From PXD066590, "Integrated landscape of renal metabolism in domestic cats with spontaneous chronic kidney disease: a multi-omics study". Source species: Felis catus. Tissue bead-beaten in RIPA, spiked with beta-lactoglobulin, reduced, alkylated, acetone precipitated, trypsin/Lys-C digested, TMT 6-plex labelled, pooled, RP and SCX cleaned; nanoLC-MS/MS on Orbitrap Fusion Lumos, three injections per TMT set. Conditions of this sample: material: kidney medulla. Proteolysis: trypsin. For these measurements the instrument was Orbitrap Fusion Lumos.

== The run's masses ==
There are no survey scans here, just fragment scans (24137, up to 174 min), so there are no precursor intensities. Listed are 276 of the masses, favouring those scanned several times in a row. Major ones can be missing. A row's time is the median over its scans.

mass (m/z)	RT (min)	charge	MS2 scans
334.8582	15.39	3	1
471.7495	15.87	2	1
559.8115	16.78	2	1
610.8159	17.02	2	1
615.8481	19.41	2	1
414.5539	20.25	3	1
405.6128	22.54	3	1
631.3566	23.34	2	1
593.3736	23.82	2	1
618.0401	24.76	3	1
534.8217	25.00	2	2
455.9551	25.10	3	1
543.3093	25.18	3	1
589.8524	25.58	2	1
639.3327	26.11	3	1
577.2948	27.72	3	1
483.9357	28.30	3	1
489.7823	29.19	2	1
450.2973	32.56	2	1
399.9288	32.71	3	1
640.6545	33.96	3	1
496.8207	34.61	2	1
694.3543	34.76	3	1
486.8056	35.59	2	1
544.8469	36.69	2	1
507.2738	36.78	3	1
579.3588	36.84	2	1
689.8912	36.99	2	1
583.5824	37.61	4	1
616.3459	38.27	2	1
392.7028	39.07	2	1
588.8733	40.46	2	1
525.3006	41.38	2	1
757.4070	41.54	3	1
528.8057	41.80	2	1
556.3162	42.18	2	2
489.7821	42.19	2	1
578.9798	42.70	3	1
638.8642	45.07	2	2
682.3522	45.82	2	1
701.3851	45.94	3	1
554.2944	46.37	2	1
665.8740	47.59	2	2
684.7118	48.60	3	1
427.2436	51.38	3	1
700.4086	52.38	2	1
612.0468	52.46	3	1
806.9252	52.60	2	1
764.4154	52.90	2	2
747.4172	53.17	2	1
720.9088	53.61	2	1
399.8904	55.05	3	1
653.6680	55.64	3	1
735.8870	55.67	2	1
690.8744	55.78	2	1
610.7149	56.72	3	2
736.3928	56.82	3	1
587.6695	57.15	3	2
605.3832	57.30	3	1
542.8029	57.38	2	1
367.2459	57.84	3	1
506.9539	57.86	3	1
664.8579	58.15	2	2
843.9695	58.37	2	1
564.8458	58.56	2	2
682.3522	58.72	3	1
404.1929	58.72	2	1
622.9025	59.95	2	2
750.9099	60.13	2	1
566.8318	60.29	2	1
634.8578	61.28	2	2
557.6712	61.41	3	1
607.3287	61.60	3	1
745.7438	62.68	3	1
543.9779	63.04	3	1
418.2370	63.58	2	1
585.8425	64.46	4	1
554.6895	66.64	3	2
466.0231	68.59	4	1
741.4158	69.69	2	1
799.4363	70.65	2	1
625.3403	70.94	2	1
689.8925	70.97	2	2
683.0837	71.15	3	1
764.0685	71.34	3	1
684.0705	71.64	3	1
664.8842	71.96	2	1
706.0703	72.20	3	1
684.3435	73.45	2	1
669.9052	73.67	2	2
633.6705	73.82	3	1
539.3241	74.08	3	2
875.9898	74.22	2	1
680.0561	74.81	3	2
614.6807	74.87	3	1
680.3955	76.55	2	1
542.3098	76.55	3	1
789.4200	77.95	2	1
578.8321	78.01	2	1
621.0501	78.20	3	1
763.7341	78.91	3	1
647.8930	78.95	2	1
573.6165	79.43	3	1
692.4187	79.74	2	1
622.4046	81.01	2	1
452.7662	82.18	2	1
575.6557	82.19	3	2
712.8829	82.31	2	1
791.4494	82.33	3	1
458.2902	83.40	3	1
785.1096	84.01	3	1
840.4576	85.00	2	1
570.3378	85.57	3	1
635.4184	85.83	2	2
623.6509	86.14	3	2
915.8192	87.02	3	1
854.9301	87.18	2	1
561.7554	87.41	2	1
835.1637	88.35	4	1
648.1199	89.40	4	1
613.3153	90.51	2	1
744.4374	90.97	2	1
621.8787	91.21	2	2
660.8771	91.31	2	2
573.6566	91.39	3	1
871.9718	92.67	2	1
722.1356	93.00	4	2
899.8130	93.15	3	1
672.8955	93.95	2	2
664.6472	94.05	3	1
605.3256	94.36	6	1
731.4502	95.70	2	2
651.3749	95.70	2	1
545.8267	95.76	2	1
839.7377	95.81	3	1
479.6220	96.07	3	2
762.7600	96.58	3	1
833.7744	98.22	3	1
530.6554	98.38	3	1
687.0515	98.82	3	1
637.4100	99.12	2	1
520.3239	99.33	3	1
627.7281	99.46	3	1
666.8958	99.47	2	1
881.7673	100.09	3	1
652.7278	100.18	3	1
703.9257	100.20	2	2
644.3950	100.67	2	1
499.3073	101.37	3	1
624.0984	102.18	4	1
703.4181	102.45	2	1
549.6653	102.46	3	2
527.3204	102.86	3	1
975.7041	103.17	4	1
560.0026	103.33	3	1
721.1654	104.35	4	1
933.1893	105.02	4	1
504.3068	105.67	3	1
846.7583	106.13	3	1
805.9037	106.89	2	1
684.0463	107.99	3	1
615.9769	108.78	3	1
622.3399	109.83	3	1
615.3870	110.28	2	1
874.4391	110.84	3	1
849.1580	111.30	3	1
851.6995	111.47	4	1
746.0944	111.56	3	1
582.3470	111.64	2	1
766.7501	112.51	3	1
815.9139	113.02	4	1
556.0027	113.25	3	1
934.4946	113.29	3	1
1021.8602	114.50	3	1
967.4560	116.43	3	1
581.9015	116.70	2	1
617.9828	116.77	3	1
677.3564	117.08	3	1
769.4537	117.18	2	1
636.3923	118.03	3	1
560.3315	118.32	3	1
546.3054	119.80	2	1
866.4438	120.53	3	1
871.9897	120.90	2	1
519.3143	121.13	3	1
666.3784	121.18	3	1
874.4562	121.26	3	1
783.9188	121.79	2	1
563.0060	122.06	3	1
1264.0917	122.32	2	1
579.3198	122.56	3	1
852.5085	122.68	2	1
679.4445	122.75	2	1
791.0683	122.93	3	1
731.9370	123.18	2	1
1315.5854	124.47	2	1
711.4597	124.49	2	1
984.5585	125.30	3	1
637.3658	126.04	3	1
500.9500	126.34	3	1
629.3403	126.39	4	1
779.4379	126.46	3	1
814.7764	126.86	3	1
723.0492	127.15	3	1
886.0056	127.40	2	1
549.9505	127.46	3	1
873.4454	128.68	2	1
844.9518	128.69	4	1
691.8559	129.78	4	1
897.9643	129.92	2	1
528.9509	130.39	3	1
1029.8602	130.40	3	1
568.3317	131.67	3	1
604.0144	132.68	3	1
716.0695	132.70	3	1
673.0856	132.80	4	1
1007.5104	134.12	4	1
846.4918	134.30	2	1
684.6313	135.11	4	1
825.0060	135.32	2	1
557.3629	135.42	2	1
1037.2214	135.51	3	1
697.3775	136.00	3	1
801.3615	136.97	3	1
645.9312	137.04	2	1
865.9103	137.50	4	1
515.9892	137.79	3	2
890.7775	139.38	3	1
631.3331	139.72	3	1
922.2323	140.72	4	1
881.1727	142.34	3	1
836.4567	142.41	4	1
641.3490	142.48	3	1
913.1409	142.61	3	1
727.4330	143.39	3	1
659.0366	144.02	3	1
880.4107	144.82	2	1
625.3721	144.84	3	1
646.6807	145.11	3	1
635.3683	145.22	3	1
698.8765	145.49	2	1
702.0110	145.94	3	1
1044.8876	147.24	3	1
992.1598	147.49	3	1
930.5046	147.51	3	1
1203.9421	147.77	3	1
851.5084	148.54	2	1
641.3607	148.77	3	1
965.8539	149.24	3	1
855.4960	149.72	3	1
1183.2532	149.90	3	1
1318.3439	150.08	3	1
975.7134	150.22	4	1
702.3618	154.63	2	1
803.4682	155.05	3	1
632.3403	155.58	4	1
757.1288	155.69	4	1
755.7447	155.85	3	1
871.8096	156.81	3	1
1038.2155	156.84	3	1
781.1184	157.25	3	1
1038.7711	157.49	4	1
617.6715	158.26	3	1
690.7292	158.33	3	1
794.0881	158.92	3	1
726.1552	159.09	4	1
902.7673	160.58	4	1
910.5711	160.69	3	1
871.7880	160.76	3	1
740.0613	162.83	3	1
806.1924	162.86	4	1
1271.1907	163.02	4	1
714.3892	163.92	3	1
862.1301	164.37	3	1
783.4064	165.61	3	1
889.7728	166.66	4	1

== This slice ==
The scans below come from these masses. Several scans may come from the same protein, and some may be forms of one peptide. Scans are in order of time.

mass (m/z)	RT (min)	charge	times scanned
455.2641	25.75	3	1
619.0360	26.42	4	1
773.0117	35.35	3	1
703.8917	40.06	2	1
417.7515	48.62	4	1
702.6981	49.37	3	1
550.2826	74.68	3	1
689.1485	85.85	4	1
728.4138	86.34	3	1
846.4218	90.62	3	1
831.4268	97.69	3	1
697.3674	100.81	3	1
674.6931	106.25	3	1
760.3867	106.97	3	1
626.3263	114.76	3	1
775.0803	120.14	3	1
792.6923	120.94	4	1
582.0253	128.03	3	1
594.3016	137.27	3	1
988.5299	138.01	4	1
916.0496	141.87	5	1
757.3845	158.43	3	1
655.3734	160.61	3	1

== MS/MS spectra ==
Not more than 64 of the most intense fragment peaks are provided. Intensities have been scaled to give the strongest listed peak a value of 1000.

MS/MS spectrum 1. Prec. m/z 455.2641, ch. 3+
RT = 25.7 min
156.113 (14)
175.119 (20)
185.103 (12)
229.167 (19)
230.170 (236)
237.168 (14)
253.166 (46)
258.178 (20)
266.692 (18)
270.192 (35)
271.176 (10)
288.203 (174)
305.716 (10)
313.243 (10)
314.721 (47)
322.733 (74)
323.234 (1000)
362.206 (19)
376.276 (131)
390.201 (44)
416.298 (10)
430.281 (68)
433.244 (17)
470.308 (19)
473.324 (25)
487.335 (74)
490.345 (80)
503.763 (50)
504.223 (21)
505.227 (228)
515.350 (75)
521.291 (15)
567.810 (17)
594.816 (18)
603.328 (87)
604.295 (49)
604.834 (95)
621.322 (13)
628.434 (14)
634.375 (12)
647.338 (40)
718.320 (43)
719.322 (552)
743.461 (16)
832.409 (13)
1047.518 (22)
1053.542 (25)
Explained peaks: {"323.234": "y3++", "719.322": "b4", "230.170": "tag ion", "505.227": "b2", "376.276": "y1", "515.350": "y2-NH3", "430.281": "y5++", "604.295": "b3", "314.721": "y3-NH3++", "390.201": "b1", "270.192": "int. IR", "258.178": "y2-NH3++", "362.206": "a1", "266.692": "y2++", "743.461": "y4-NH3", "628.434": "y3-NH3", "832.409": "b5"}
Likeliest peptide: [+229.1629]-C[+57.0215]DVDIRK[+229.1629]
Match probability: 0.99

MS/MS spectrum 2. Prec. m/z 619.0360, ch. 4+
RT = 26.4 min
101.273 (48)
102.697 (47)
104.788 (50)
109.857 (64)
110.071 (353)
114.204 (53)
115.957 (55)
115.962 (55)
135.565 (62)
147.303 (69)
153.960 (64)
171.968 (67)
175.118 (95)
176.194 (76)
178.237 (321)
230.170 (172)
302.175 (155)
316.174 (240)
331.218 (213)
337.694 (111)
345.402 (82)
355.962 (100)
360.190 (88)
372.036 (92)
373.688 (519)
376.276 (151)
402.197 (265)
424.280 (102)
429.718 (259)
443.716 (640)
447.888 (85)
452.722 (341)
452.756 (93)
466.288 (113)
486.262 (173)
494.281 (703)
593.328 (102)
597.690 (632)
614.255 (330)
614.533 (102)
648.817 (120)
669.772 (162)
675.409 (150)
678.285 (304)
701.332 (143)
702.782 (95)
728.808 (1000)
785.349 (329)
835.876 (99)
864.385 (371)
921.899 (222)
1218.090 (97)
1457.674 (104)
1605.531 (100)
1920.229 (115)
Explained peaks: {"728.808": "y12++", "494.281": "b2", "443.716": "b6-H2O++", "373.688": "b4++", "864.385": "y15++", "110.071": "Imm-H", "452.722": "b6++", "614.255": "y10++", "785.349": "y13++", "678.285": "y11++", "402.197": "b5++", "316.174": "b3++", "921.899": "y16++", "331.218": "b1", "230.170": "tag ion", "669.772": "y11-NH3++", "701.332": "y6-NH3", "466.288": "a2", "614.533": "parent-H2O++++", "835.876": "y14++", "175.118": "y1"}
Likeliest peptide: [+229.1629]-TYHDGTITQSMMC[+57.0215]GESNRR
Match probability: 0.98

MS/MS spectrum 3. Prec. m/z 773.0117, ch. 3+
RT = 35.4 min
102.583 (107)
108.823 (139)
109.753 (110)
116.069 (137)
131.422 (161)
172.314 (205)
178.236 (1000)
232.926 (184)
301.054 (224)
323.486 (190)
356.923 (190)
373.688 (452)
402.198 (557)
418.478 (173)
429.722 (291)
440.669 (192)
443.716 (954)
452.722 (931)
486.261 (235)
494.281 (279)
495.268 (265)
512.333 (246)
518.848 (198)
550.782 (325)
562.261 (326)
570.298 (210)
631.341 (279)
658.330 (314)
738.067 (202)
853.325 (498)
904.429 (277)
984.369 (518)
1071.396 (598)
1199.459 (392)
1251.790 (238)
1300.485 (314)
Relative to scan 2, this peptide measures about 156.10 Da lighter. Shared peaks include that scan's b2, b4++, b5++ and b6++.
Explained peaks: {"443.716": "b6-H2O++", "452.722": "b6++", "1071.396": "y9", "402.198": "b5++", "984.369": "y8", "853.325": "y7", "373.688": "b4++", "1199.459": "y10", "562.261": "y5", "550.782": "b8-H2O++", "658.330": "b10-H2O++", "1300.485": "y11", "631.341": "b3", "494.281": "b2", "904.429": "b6"}
Likeliest peptide: [+229.1629]-TYHDGTITQSMMC[+57.0215]GESNR
Match probability: 0.99

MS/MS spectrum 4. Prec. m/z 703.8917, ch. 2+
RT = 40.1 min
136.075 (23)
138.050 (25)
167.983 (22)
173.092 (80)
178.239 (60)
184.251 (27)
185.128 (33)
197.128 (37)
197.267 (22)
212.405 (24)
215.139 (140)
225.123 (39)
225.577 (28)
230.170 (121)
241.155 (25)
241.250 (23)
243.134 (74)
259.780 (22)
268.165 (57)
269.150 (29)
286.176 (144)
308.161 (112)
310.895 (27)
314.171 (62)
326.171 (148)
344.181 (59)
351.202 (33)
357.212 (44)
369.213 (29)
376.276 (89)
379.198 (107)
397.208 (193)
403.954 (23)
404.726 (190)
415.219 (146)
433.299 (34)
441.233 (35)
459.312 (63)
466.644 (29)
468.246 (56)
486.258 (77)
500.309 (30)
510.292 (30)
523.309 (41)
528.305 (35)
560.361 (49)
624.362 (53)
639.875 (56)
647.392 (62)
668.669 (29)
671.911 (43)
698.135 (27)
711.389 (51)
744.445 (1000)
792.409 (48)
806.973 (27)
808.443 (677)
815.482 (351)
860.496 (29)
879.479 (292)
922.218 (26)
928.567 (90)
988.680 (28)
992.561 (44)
Explained peaks: {"744.445": "y5-CH4SO", "808.443": "y5", "815.482": "y6-CH4SO", "879.479": "y6", "397.208": "b4-H2O", "404.726": "y5++", "326.171": "b3-H2O", "415.219": "b4", "286.176": "int. ITA", "215.139": "a2", "230.170": "tag ion", "928.567": "y7-CH4SO", "376.276": "y1", "173.092": "int. TA", "243.134": "b2", "459.312": "y2-CH4SO", "647.392": "y4-CH4SO", "344.181": "b3", "268.165": "int. ITA-H2O", "624.362": "y3", "711.389": "y4", "560.361": "y3-CH4SO", "357.212": "int. TALA", "992.561": "y7", "523.309": "y2", "225.123": "b2-H2O", "528.305": "b5", "185.128": "int. AL", "510.292": "b5-H2O", "500.309": "a5", "369.213": "int. LAPS"}
Likeliest peptide: EITALAPSTM[+15.9949]K[+229.1629]
Match probability: 0.99

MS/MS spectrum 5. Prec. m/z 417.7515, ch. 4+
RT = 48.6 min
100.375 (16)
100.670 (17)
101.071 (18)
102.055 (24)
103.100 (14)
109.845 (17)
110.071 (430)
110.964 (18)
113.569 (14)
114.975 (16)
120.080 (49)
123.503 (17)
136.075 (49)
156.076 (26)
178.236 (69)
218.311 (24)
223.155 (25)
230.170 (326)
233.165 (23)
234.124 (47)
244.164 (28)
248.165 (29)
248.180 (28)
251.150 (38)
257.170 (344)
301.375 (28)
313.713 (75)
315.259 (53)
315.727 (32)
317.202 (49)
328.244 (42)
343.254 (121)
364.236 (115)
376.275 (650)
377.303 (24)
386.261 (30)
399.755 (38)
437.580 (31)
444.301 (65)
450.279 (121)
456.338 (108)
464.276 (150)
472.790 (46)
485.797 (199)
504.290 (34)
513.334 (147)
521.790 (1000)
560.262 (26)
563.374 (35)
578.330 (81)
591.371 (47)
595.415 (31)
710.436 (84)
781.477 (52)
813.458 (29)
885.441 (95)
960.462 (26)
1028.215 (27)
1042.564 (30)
Explained peaks: {"521.790": "b7++", "376.275": "y1", "110.071": "Imm-H", "257.170": "y2++", "230.170": "tag ion", "464.276": "b6++", "513.334": "y2", "343.254": "b1", "364.236": "b4++", "456.338": "b2", "710.436": "b4-NH3", "578.330": "b8++", "313.713": "y3++", "315.259": "a1", "781.477": "b5-NH3", "251.150": "int. LH", "399.755": "b5++", "595.415": "b3-NH3", "1042.564": "b7", "223.155": "int. LH-CO", "102.055": "Imm-E"}
Likeliest peptide: [+229.1629]-LLRDAEDLHK[+229.1629]
Match probability: 0.99

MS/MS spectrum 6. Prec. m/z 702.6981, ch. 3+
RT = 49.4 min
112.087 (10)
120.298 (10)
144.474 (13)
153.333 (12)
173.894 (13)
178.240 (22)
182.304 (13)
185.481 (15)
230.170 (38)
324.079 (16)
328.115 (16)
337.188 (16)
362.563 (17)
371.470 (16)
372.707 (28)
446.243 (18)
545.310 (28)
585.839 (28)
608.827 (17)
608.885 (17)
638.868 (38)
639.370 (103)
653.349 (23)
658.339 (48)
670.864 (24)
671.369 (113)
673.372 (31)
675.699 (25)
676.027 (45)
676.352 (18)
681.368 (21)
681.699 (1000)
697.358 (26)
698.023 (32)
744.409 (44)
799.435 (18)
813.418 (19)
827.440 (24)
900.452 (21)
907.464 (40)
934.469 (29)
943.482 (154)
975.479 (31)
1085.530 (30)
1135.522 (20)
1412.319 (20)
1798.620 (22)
Explained peaks: {"744.409": "b5", "230.170": "tag ion", "673.372": "b4", "1085.530": "y10-NH3", "545.310": "b3", "827.440": "b6-CH4SO", "681.368": "parent-CH4SO+++", "900.452": "y8-NH3", "813.418": "y7-NH3", "446.243": "b2", "112.087": "Imm-R-NH3"}
Likeliest peptide: [+229.1629]-SEVQAM[+15.9949]LGQSAEELRGR
Match probability: 0.90

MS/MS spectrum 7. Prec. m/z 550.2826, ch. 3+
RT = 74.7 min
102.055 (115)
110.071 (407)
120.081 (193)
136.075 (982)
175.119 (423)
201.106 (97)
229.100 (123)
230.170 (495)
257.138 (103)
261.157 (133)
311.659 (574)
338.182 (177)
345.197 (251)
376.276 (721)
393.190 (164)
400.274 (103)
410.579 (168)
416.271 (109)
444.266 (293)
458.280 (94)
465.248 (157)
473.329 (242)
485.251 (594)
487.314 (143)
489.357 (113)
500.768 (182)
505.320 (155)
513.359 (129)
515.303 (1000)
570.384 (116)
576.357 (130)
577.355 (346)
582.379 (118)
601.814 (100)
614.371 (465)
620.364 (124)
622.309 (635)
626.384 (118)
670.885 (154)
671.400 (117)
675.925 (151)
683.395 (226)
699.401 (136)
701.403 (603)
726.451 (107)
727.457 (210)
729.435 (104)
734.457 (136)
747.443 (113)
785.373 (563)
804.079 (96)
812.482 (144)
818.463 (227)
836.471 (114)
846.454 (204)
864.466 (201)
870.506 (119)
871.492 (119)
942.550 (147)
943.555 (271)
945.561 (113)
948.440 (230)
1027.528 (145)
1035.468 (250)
Explained peaks: {"515.303": "b3", "136.075": "Imm-Y", "622.309": "y4", "701.403": "b5", "485.251": "y3", "311.659": "y4++", "785.373": "y5", "230.170": "tag ion", "614.371": "b4", "175.119": "y1", "110.071": "Imm-H", "444.266": "b2", "345.197": "b1", "1035.468": "y7", "948.440": "y6", "683.395": "b5-H2O", "846.454": "b6-H2O", "864.466": "b6", "120.081": "Imm-F", "338.182": "y2", "393.190": "y5++", "1027.528": "b7", "836.471": "a6", "416.271": "a2"}
Likeliest peptide: [+229.1629]-DVAVSYYHFYR
Match probability: 0.99

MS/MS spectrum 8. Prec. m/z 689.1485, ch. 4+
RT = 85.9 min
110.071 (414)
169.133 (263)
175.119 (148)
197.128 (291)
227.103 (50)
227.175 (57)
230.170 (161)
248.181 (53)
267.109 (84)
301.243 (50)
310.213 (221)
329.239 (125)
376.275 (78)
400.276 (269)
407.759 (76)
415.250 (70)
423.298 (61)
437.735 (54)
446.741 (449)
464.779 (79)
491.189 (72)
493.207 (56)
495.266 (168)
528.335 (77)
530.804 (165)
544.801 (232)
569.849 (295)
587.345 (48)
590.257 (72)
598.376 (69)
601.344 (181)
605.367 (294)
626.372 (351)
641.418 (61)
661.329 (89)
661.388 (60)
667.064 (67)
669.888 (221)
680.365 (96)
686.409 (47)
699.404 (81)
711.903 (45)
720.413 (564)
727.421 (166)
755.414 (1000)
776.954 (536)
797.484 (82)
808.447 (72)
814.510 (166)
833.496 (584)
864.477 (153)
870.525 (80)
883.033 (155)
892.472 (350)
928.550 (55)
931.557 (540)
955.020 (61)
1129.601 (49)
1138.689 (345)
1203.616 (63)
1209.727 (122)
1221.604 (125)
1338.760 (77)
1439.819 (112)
Explained peaks: {"755.414": "b5", "833.496": "y13++", "720.413": "y11++", "931.557": "y15++", "776.954": "y12++", "446.741": "b6++", "110.071": "Imm-H", "626.372": "b4", "892.472": "b6", "1138.689": "y8", "569.849": "y8++", "605.367": "y9++", "197.128": "int. PV", "400.276": "b2", "169.133": "int. PV-CO", "544.801": "b8++", "669.888": "y10++", "310.213": "int. PVL", "601.344": "b9++", "495.266": "b7++", "727.421": "a5", "814.510": "y5", "230.170": "tag ion", "883.033": "y14++", "864.477": "a6", "175.119": "y1", "329.239": "b1", "1209.727": "y9", "1439.819": "y11", "267.109": "int. EH", "797.484": "y5-NH3", "699.404": "b11-H2O++", "464.779": "y6++", "1338.760": "y10", "407.759": "y5++", "808.447": "b13++", "590.257": "int. PEEHP", "598.376": "a4", "667.064": "y16+++", "423.298": "int. PVLL", "227.175": "int. LL", "493.207": "int. PEEH", "928.550": "y6", "437.735": "b6-H2O++", "301.243": "a1", "227.103": "int. PE", "711.903": "y11-NH3++"}
Likeliest peptide: [+229.1629]-VAPEEHPVLLTEAPLNPK[+229.1629]ANR
Match probability: 0.99

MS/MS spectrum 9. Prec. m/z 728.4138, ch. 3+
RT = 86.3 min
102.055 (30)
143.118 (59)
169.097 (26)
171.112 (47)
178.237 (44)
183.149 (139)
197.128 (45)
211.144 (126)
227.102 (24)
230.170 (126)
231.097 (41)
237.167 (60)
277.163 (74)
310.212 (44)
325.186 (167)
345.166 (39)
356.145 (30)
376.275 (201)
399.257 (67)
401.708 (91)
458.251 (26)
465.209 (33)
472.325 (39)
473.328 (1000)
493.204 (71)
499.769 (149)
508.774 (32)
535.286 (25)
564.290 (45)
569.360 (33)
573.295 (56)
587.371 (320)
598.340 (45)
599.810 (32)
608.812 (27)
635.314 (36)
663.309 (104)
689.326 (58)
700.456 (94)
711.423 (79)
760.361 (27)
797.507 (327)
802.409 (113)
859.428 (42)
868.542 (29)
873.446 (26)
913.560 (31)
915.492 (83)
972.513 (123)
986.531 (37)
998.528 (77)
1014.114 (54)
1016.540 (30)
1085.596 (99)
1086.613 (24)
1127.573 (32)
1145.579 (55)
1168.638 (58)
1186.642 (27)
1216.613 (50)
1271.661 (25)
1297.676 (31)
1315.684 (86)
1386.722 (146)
Explained peaks: {"473.328": "y2", "797.507": "y5", "587.371": "y3", "376.275": "y1", "325.186": "int. PLN", "1386.722": "b13", "183.149": "int. PL-CO", "211.144": "int. PL", "230.170": "tag ion", "972.513": "b9", "663.309": "b6", "1085.596": "b10", "700.456": "y4", "1315.684": "b12", "493.204": "int. PEEH", "399.257": "y5++", "237.167": "y2++", "143.118": "a2", "1168.638": "b11-H2O", "689.326": "int. PEEHPV", "171.112": "b2", "197.128": "int. PV", "310.212": "int. PVL", "859.428": "b8", "231.097": "int. TE", "635.314": "a6", "569.360": "y3-H2O", "1297.676": "b12-H2O", "356.145": "int. PEE", "102.055": "Imm-E", "868.542": "y6", "760.361": "b7", "1186.642": "b11", "169.097": "int. AP", "227.102": "int. PE"}
Likeliest peptide: VAPEEHPVLLTEAPLNPK[+229.1629]
Match probability: 0.99

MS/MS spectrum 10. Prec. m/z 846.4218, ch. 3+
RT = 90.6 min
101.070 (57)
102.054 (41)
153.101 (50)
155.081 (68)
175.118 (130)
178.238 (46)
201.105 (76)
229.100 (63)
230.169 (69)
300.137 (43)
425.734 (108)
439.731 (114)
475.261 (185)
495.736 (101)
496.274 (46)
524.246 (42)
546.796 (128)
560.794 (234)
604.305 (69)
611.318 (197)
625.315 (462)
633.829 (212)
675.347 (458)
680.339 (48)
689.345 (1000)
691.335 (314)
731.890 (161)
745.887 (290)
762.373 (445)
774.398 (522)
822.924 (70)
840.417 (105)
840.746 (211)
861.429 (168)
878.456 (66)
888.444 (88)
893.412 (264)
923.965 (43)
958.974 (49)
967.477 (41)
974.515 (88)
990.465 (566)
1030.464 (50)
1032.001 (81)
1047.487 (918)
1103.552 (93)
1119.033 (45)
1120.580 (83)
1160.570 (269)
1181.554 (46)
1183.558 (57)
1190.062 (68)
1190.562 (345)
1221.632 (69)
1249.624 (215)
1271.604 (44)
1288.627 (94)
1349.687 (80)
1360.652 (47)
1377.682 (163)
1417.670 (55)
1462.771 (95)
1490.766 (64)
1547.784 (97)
Explained peaks: {"689.345": "b9++", "1047.487": "y10", "990.465": "y9", "774.398": "b11++", "625.315": "b8++", "762.373": "y7", "691.335": "y6", "745.887": "b10++", "1160.570": "y11", "893.412": "y8", "560.794": "b7++", "1249.624": "b8", "840.746": "parent-NH3+++", "475.261": "y4", "861.429": "b5-NH3", "1377.682": "b9", "175.118": "y1", "439.731": "b5++", "840.417": "parent-H2O+++", "495.736": "y9++", "1547.784": "b11", "1462.771": "a10", "1288.627": "y12", "1103.552": "b7-NH3", "888.444": "b13++", "974.515": "b6-NH3", "1120.580": "b7", "1032.001": "b16++", "1349.687": "a9", "201.105": "int. PM-CO", "822.924": "b12++", "604.305": "y5", "1221.632": "a8", "230.169": "tag ion", "155.081": "int. GP", "878.456": "b5", "1490.766": "b10", "229.100": "int. PM", "101.070": "Imm-Q", "1417.670": "y13", "1030.464": "y10-NH3", "680.339": "b9-H2O++", "1360.652": "b9-NH3", "496.274": "b6++", "1119.033": "y19++", "1271.604": "y12-NH3", "923.965": "b14++", "300.137": "int. PMA", "524.246": "y10++", "967.477": "b15++", "102.054": "Imm-E"}
Likeliest peptide: [+229.1629]-AYREELEEQLGPMASETQAR
Match probability: 0.99

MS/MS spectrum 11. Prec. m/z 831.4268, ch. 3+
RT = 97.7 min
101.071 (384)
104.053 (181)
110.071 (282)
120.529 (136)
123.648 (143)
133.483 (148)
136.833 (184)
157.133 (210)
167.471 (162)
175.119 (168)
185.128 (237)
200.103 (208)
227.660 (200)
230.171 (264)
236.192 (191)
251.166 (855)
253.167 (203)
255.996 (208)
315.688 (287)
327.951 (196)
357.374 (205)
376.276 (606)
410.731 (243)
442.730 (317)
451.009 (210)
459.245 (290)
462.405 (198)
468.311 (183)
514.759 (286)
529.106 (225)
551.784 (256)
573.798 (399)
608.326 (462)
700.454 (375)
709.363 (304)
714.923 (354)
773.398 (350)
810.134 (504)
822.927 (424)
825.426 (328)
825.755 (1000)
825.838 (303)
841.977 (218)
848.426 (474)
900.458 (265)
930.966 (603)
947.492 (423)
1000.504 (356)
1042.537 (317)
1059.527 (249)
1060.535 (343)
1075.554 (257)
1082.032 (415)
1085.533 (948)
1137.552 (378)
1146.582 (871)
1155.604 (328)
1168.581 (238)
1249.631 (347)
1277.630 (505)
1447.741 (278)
Explained peaks: {"825.755": "parent-NH3+++", "1085.533": "y10-NH3", "1146.582": "b10", "251.166": "y4++", "930.966": "y17++", "1277.630": "b11", "848.426": "b7", "608.326": "y11++", "822.927": "y15++", "947.492": "b8", "1082.032": "y19-NH3++", "573.798": "b10++", "101.071": "Imm-Q", "1000.504": "y18-NH3++", "773.398": "y14++", "1249.631": "a11", "825.426": "parent-H2O+++", "709.363": "y13++", "459.245": "y8++", "315.688": "y5++", "514.759": "y9-NH3++", "1447.741": "b13", "900.458": "y8-NH3", "1075.554": "b9", "551.784": "y10++", "185.128": "b2", "157.133": "a2", "200.103": "int. AQ", "104.053": "Imm-M", "175.119": "y1"}
Likeliest peptide: LAQYRSEVQAMLGQSAEELRGR
Match probability: 0.99

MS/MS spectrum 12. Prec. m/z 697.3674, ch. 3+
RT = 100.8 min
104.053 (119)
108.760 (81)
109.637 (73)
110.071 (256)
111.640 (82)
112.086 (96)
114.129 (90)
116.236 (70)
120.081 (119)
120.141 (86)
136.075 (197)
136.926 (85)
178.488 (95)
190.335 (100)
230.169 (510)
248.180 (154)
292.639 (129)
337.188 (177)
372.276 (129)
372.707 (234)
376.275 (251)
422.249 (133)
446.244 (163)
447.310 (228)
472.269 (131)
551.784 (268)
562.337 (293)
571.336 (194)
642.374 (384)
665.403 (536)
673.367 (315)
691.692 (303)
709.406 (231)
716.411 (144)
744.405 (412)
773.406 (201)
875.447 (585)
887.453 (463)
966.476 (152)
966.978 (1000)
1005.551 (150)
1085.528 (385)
Compared with scan 6, the neutral mass is about 15.99 Da lighter. Recurring here: that scan's b2, b4 and b5.
Explained peaks: {"875.447": "b6", "230.169": "tag ion", "887.453": "y16++", "744.405": "b5", "1085.528": "y10-NH3", "673.367": "b4", "691.692": "parent-NH3+++", "551.784": "y10++", "446.244": "b2", "716.411": "a5", "104.053": "Imm-M", "112.086": "Imm-R-NH3"}
Likeliest peptide: [+229.1629]-SEVQAMLGQSAEELRGR
Match probability: 0.90

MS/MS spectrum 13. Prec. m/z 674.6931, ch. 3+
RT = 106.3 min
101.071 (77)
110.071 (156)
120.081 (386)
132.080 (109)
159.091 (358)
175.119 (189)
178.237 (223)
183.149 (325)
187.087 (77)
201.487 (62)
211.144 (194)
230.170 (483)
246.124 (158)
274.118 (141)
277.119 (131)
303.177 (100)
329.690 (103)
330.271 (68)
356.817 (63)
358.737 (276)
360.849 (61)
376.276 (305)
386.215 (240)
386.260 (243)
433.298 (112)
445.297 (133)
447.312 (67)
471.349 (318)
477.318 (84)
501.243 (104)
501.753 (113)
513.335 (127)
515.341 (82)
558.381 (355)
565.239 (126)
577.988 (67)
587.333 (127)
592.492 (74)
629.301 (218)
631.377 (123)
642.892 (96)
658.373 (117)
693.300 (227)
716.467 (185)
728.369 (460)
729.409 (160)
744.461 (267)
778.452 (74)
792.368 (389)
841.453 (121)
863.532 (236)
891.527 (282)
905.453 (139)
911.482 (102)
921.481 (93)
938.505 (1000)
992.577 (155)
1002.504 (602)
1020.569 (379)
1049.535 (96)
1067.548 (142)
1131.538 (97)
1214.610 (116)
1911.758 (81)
Explained peaks: {"938.505": "y8-CH4SO", "1002.504": "y8", "230.170": "tag ion", "728.369": "y6-CH4SO", "792.368": "y6", "120.081": "Imm-F", "1020.569": "b6", "159.091": "Imm-W", "558.381": "b3", "471.349": "b2", "891.527": "b5", "744.461": "b4", "386.215": "y3-CH4SO", "863.532": "a5", "693.300": "y5", "629.301": "y5-CH4SO", "175.119": "y1", "716.467": "a4", "992.577": "a6", "1067.548": "y9-CH4SO", "274.118": "y4-H2O++", "905.453": "y7", "565.239": "y4", "631.377": "int. K[+229.1629]SW", "841.453": "y7-CH4SO", "1214.610": "y10-CH4SO", "501.753": "y8++", "501.243": "y4-CH4SO", "303.177": "y2", "1131.538": "y9", "101.071": "Imm-Q"}
Likeliest peptide: LK[+229.1629]SWFEPLVQDM[+15.9949]QR
Match probability: 0.99

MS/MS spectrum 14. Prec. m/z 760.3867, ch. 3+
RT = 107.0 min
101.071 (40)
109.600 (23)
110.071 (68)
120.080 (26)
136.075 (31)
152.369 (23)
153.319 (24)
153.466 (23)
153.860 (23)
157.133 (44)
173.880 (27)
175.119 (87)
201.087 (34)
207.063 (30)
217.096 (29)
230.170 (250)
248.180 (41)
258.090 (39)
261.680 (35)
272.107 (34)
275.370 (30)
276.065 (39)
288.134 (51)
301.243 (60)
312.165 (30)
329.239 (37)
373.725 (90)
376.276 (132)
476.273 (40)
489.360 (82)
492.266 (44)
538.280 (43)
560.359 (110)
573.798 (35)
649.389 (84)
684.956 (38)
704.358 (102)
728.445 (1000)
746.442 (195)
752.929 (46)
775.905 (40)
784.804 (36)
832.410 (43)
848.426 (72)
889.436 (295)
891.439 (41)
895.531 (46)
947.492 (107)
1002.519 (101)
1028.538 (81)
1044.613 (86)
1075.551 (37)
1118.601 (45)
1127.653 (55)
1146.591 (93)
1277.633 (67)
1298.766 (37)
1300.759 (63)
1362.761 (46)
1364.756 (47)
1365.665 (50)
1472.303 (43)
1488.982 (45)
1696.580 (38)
Relative to scan 11, the neutral mass is about 213.12 Da lighter. Recurring here: scan 11's b7, b8, b9, b10, b10++, b11 and y1.
Explained peaks: {"889.436": "y8", "947.492": "b8", "704.358": "y6", "1002.519": "y9", "1146.591": "b10", "175.119": "y1", "848.426": "b7", "1277.633": "b11", "1118.601": "a10", "157.133": "a2", "832.410": "y7", "538.280": "b9++", "101.071": "Imm-Q", "1075.551": "b9", "573.798": "b10++", "136.075": "Imm-Y"}
Likeliest peptide: LAQYRSEVQAMLGQSAEELR
Match probability: 0.90

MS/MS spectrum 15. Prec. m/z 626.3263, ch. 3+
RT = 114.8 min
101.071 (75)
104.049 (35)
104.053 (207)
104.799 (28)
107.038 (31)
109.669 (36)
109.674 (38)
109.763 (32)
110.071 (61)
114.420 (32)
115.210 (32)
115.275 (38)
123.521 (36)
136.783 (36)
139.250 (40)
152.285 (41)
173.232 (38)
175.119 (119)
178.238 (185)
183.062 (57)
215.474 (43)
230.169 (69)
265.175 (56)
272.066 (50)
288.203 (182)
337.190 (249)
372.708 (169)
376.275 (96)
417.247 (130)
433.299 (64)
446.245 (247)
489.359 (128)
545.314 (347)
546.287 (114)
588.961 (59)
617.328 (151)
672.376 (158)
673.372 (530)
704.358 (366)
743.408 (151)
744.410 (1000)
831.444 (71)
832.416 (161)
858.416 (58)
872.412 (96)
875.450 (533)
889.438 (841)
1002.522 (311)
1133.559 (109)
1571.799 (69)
Against scan 12, the neutral mass is about 213.12 Da lighter. Shared peaks include that scan's b2, b4, b5 and b6.
Explained peaks: {"744.410": "b5", "889.438": "y8", "875.450": "b6", "673.372": "b4", "704.358": "y6", "545.314": "b3", "1002.522": "y9", "446.245": "b2", "104.053": "Imm-M", "288.203": "y2", "832.416": "y7", "617.328": "y5", "417.247": "y3", "175.119": "y1", "546.287": "y4", "1133.559": "y10", "872.412": "y8-NH3", "101.071": "Imm-Q", "230.169": "tag ion", "858.416": "b6-NH3"}
Likeliest peptide: [+229.1629]-SEVQAMLGQSAEELR
Match probability: 0.99

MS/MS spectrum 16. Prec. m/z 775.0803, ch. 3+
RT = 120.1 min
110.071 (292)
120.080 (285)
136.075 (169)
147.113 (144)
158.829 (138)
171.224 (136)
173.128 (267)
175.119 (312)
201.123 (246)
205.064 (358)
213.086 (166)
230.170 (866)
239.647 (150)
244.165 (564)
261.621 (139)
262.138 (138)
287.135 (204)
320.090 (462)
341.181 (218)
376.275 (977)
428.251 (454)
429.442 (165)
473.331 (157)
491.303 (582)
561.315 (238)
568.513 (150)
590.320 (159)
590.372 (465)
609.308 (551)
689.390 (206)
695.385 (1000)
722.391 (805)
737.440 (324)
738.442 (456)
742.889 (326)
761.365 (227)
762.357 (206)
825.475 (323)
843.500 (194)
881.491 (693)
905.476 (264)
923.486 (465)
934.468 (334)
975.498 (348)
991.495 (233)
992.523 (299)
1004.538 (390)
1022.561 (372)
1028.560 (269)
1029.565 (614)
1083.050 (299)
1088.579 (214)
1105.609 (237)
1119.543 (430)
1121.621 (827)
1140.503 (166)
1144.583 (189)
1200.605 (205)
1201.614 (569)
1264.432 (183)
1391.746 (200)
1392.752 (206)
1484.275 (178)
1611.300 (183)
Explained peaks: {"695.385": "y12++", "230.170": "tag ion", "722.391": "b4", "609.308": "b3", "1119.543": "b8", "975.498": "y8-NH3", "934.468": "b6", "175.119": "y1", "992.523": "y8", "120.080": "Imm-F", "1105.609": "y9", "991.495": "b7", "761.365": "y6-NH3", "1088.579": "y9-NH3", "1200.605": "b9-H2O", "136.075": "Imm-Y", "239.647": "y3++"}
Likeliest peptide: [+229.1629]-SYELPDGQVITIGNERFR
Match probability: 0.99

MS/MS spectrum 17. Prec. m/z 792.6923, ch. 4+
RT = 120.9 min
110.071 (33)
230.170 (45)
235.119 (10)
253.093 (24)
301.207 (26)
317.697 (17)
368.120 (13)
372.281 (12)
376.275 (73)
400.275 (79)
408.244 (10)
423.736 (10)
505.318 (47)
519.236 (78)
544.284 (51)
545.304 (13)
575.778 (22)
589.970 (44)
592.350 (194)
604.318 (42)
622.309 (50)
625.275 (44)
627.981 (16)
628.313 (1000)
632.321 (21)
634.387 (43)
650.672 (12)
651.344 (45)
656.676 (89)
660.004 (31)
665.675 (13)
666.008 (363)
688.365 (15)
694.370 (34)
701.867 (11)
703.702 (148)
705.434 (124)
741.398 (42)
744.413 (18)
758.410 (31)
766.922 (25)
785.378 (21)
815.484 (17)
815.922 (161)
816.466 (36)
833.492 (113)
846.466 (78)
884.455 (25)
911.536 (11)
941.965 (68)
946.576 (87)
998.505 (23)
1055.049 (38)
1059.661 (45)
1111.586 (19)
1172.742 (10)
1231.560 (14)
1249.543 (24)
Explained peaks: {"628.313": "b15+++", "666.008": "b16+++", "592.350": "y3", "815.922": "b13++", "703.702": "b17+++", "705.434": "y4", "833.492": "y5", "946.576": "y6", "400.275": "b2", "846.466": "b6", "376.275": "y1", "941.965": "b15++", "544.284": "b13+++", "505.318": "y2", "230.170": "tag ion", "651.344": "b10++", "1059.661": "y7", "589.970": "b14+++", "634.387": "b4", "741.398": "b18+++", "1055.049": "b17++", "816.466": "y5-NH3", "110.071": "Imm-H", "758.410": "b12++", "301.207": "b1", "884.455": "b14++", "253.093": "int. DH", "998.505": "b16++", "1111.586": "b18++", "317.697": "b4++", "815.484": "y5-H2O", "545.304": "b8++", "368.120": "int. DHD", "372.281": "a2", "701.867": "b11++", "1172.742": "y8", "235.119": "int. PH", "408.244": "y5-H2O++", "423.736": "b6++"}
Likeliest peptide: [+229.1629]-AVPHPDSRPDTIDHDLLLLQLSEK[+229.1629]
Match probability: 0.99

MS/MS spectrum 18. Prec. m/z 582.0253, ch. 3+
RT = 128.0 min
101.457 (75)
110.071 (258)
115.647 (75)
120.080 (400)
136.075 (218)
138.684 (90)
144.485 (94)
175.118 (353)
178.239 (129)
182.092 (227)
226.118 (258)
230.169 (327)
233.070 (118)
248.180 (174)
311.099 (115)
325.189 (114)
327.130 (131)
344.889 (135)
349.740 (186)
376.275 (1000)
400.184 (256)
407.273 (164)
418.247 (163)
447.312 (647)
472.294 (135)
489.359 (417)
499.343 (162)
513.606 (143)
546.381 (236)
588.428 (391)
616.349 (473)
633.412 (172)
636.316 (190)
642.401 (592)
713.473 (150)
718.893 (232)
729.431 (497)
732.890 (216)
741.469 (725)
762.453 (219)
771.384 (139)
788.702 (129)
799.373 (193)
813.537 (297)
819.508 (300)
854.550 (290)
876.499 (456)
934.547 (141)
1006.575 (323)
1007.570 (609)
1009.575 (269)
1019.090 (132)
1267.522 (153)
Explained peaks: {"376.275": "y1", "741.469": "b5", "447.312": "y2", "642.401": "b4", "230.169": "tag ion", "854.550": "b6", "546.381": "y3", "762.453": "y5", "633.412": "y4", "713.473": "a5", "472.294": "b2"}
Likeliest peptide: [+229.1629]-LEVAVLQESVAK[+229.1629]
Match probability: 0.99

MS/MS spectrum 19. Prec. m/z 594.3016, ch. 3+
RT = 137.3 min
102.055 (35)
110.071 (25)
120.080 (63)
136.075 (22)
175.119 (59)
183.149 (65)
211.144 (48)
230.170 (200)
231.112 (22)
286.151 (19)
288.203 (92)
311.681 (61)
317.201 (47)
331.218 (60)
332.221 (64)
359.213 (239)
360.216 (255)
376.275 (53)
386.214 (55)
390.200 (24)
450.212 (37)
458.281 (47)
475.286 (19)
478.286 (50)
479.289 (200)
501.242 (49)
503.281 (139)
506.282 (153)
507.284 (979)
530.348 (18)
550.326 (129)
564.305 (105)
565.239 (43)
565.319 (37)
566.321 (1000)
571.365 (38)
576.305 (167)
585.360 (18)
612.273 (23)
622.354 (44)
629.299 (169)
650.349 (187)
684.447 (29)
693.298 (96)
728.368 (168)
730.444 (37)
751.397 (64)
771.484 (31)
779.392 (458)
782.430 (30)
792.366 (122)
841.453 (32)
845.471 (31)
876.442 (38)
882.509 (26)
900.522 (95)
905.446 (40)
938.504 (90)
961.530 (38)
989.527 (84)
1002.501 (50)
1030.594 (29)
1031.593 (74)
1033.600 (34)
Relative to scan 13, the neutral mass is about 241.17 Da lighter. The peaks in common include scan 13's y1, y4, y5, y6, y7 and y8. Shifted by that mass: scan 13's b3 to 317.201 (b1 here), b4 to 503.281 (b2 here), b5 to 650.349 (b3 here), b6 to 779.392 (b4 here).
Explained peaks: {"779.392": "b4", "230.170": "tag ion", "650.349": "b3", "629.299": "y5-CH4SO", "728.368": "y6-CH4SO", "503.281": "b2", "792.366": "y6", "693.298": "y5", "938.504": "y8-CH4SO", "989.527": "b6", "751.397": "a4", "120.080": "Imm-F", "175.119": "y1", "386.214": "y3-CH4SO", "1002.501": "y8", "501.242": "y4-CH4SO", "317.201": "b1", "622.354": "a3", "565.239": "y4", "905.446": "y7", "961.530": "a6", "876.442": "b5", "450.212": "y3", "102.055": "Imm-E", "841.453": "y7-CH4SO", "475.286": "a2", "286.151": "y2-NH3"}
Likeliest peptide: [+229.1629]-SWFEPLVQDM[+15.9949]QR
Match probability: 0.99

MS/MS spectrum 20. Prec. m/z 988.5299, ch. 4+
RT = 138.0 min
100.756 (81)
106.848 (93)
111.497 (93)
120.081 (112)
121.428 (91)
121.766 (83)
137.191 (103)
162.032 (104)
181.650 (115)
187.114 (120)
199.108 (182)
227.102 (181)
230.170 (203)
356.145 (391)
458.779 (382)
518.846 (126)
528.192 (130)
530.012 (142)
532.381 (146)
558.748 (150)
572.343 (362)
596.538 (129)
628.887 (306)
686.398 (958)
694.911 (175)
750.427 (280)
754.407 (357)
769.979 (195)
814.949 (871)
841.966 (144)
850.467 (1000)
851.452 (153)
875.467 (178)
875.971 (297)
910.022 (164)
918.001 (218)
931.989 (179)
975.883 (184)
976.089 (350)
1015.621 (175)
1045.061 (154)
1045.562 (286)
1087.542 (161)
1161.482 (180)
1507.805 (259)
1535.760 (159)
Explained peaks: {"850.467": "b11++", "686.398": "b8++", "814.949": "b10++", "356.145": "int. PEE", "458.779": "b4++", "572.343": "b6++", "754.407": "y12++", "628.887": "b7++", "875.971": "y14++ M+1", "1045.562": "y17++ M+1", "750.427": "b9++", "1507.805": "y12", "230.170": "tag ion", "199.108": "int. PE-CO", "227.102": "int. PE", "875.467": "y14++", "1015.621": "b5", "1045.061": "y17++", "532.381": "y2"}
Likeliest peptide: [+229.1629]-K[+229.1629]DVDVQIDQEAYLPEEIAGGVEIYNGDRK[+229.1629]
Match probability: 0.90

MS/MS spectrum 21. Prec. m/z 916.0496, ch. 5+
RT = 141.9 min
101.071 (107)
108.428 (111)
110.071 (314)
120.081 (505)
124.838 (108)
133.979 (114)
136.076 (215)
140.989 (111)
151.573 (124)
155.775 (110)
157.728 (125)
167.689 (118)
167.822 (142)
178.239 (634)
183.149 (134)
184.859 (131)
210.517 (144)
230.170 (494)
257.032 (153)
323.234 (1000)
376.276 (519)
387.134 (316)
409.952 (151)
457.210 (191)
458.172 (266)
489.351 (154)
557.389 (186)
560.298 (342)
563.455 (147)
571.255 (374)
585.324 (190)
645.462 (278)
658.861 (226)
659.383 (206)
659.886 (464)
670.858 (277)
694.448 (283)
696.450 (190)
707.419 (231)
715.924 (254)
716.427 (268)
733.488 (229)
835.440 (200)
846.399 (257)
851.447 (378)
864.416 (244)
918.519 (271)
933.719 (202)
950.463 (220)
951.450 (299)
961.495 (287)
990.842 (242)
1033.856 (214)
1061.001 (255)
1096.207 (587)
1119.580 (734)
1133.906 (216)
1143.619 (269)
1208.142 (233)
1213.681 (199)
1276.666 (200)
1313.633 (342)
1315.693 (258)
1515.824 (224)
Explained peaks: {"323.234": "y3++", "1096.207": "y24+++", "376.276": "y1", "120.081": "Imm-F", "230.170": "tag ion", "851.447": "y17+++", "571.255": "b5", "387.134": "b3", "110.071": "Imm-H", "961.495": "y20+++", "645.462": "y3", "1143.619": "y15++", "458.172": "b4", "1208.142": "y16++", "1133.906": "y25+++", "1276.666": "y17++", "101.071": "Imm-Q"}
Likeliest peptide: C[+57.0215]PEALFQPSFLGMESC[+57.0215]GIHETTFNSIMK[+229.1629]C[+57.0215]DVDIRK[+229.1629]
Match probability: 0.90

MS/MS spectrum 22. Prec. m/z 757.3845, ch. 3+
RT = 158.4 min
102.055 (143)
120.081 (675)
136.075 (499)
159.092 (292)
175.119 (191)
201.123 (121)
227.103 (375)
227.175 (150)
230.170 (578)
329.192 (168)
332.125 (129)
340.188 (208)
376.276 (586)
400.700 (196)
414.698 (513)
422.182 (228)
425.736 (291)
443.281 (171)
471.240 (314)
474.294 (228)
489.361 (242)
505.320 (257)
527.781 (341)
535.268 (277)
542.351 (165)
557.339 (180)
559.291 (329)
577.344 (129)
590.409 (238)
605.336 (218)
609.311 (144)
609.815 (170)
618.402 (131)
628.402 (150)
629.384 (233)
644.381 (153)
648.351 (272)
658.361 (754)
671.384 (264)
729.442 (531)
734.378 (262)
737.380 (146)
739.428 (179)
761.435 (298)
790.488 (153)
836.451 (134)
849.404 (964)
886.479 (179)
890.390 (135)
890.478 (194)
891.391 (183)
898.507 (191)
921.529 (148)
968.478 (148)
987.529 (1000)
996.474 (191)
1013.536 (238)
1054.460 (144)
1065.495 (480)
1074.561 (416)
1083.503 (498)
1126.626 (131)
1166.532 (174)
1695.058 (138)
Explained peaks: {"987.529": "y8", "849.404": "b5", "120.081": "Imm-F", "230.170": "tag ion", "1083.503": "b7", "1065.495": "b7-H2O", "1074.561": "y9", "761.435": "y6", "535.268": "y4", "648.351": "y5", "734.378": "b4", "474.294": "b2", "422.182": "y3", "605.336": "b3", "340.188": "int. PEI", "890.478": "y7", "996.474": "b6", "175.119": "y1", "968.478": "a6", "102.055": "Imm-E", "577.344": "a3"}
Likeliest peptide: [+229.1629]-MLMEDFSLSPEIILSC[+57.0215]R
Match probability: 0.99

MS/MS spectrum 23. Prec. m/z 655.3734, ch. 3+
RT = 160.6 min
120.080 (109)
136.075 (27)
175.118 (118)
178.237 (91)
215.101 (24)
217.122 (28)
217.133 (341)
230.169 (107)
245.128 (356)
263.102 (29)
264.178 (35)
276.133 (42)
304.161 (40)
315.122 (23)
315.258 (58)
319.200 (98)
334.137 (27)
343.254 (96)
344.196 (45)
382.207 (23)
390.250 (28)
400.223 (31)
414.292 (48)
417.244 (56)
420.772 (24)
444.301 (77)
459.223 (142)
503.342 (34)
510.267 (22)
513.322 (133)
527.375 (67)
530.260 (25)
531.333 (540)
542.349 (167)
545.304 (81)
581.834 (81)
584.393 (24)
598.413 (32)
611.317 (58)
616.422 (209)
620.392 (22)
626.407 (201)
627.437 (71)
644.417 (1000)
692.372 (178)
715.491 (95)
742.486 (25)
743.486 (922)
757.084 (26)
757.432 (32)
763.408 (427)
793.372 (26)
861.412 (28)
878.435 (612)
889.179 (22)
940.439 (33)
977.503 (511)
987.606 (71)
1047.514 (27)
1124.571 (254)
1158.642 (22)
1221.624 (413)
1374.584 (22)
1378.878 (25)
Explained peaks: {"644.417": "b4", "743.486": "b5", "878.435": "y7", "531.333": "b3", "977.503": "y8", "763.408": "y6", "1221.624": "y10", "245.128": "int. PF", "217.133": "int. PF-CO", "1124.571": "y9", "616.422": "a4", "626.407": "b4-H2O", "692.372": "y5", "459.223": "int. PFVD", "513.322": "b3-H2O", "175.118": "y1", "120.080": "Imm-F", "230.169": "tag ion", "343.254": "b1", "715.491": "a5", "545.304": "y4", "444.301": "b2", "987.606": "b7", "315.258": "a1", "611.317": "y10++", "417.244": "y3", "344.196": "int. VPF", "276.133": "int. FQ", "304.161": "y2", "503.342": "a3", "400.223": "y3-NH3", "861.412": "y7-NH3", "334.137": "int. DAF", "530.260": "int. PFVDA", "215.101": "int. VD", "382.207": "y6++"}
Likeliest peptide: [+229.1629]-LTSLVPFVDAFQLER
Match probability: 0.99

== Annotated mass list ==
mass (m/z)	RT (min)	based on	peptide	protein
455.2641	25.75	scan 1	[+229.1629]-C[+57.0215]DVDIRK[+229.1629]	ACTB
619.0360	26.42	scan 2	[+229.1629]-TYHDGTITQSMMC[+57.0215]GESNRR	MPP2
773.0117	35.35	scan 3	[+229.1629]-TYHDGTITQSMMC[+57.0215]GESNR	MPP2
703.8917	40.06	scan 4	EITALAPSTM[+15.9949]K[+229.1629]	ACTB
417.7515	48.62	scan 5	[+229.1629]-LLRDAEDLHK[+229.1629]	NOP53
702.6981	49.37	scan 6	[+229.1629]-SEVQAM[+15.9949]LGQSAEELRGR	NOP53
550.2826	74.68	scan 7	[+229.1629]-DVAVSYYHFYR	Sulfotransferase (A0ABI7ZWZ8)
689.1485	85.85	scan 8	[+229.1629]-VAPEEHPVLLTEAPLNPK[+229.1629]ANR	ACTB
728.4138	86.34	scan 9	VAPEEHPVLLTEAPLNPK[+229.1629]	ACTB
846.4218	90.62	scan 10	[+229.1629]-AYREELEEQLGPMASETQAR	NOP53
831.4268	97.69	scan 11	LAQYRSEVQAMLGQSAEELRGR	NOP53
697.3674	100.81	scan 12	[+229.1629]-SEVQAMLGQSAEELRGR	NOP53
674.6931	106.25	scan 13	LK[+229.1629]SWFEPLVQDM[+15.9949]QR	NOP53
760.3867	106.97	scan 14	LAQYRSEVQAMLGQSAEELR	NOP53
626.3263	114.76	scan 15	[+229.1629]-SEVQAMLGQSAEELR	NOP53
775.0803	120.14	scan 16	[+229.1629]-SYELPDGQVITIGNERFR	ACTB
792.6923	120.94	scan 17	[+229.1629]-AVPHPDSRPDTIDHDLLLLQLSEK[+229.1629]	MPP2
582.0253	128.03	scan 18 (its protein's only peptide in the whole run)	[+229.1629]-LEVAVLQESVAK[+229.1629]	Proline dehydrogenase (A0ABI8AJQ0) (rests on one peptide)
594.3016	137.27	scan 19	[+229.1629]-SWFEPLVQDM[+15.9949]QR	NOP53
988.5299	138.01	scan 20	[+229.1629]-K[+229.1629]DVDVQIDQEAYLPEEIAGGVEIYNGDRK[+229.1629]	ATP6V1E1
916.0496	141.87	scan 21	C[+57.0215]PEALFQPSFLGMESC[+57.0215]GIHETTFNSIMK[+229.1629]C[+57.0215]DVDIRK[+229.1629]	ACTB
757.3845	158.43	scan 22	[+229.1629]-MLMEDFSLSPEIILSC[+57.0215]R	GLG1
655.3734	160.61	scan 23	[+229.1629]-LTSLVPFVDAFQLER	EIF3A

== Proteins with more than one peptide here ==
- Scans 1, 4, 8, 9, 16 and 21: 6 peptides of Actin, cytoplasmic 1 (ACTB, A0ABI7WIJ4). These scans cover residues 96-116, 239-291 and 316-326 of its 375 residues.
- Scans 2, 3 and 17: 3 peptides of Complement factor D (MPP2, A0ABI8A748). These scans cover residues 101-124 and 184-202 of its 259 residues.
- Scans 5, 6, 10, 11, 12, 13, 14, 15 and 19: 8 peptides of Apolipoprotein E (NOP53, A0ABI7Y791). These scans cover residues 89-108, 120-141, 153-162 and 255-268 of its 293 residues.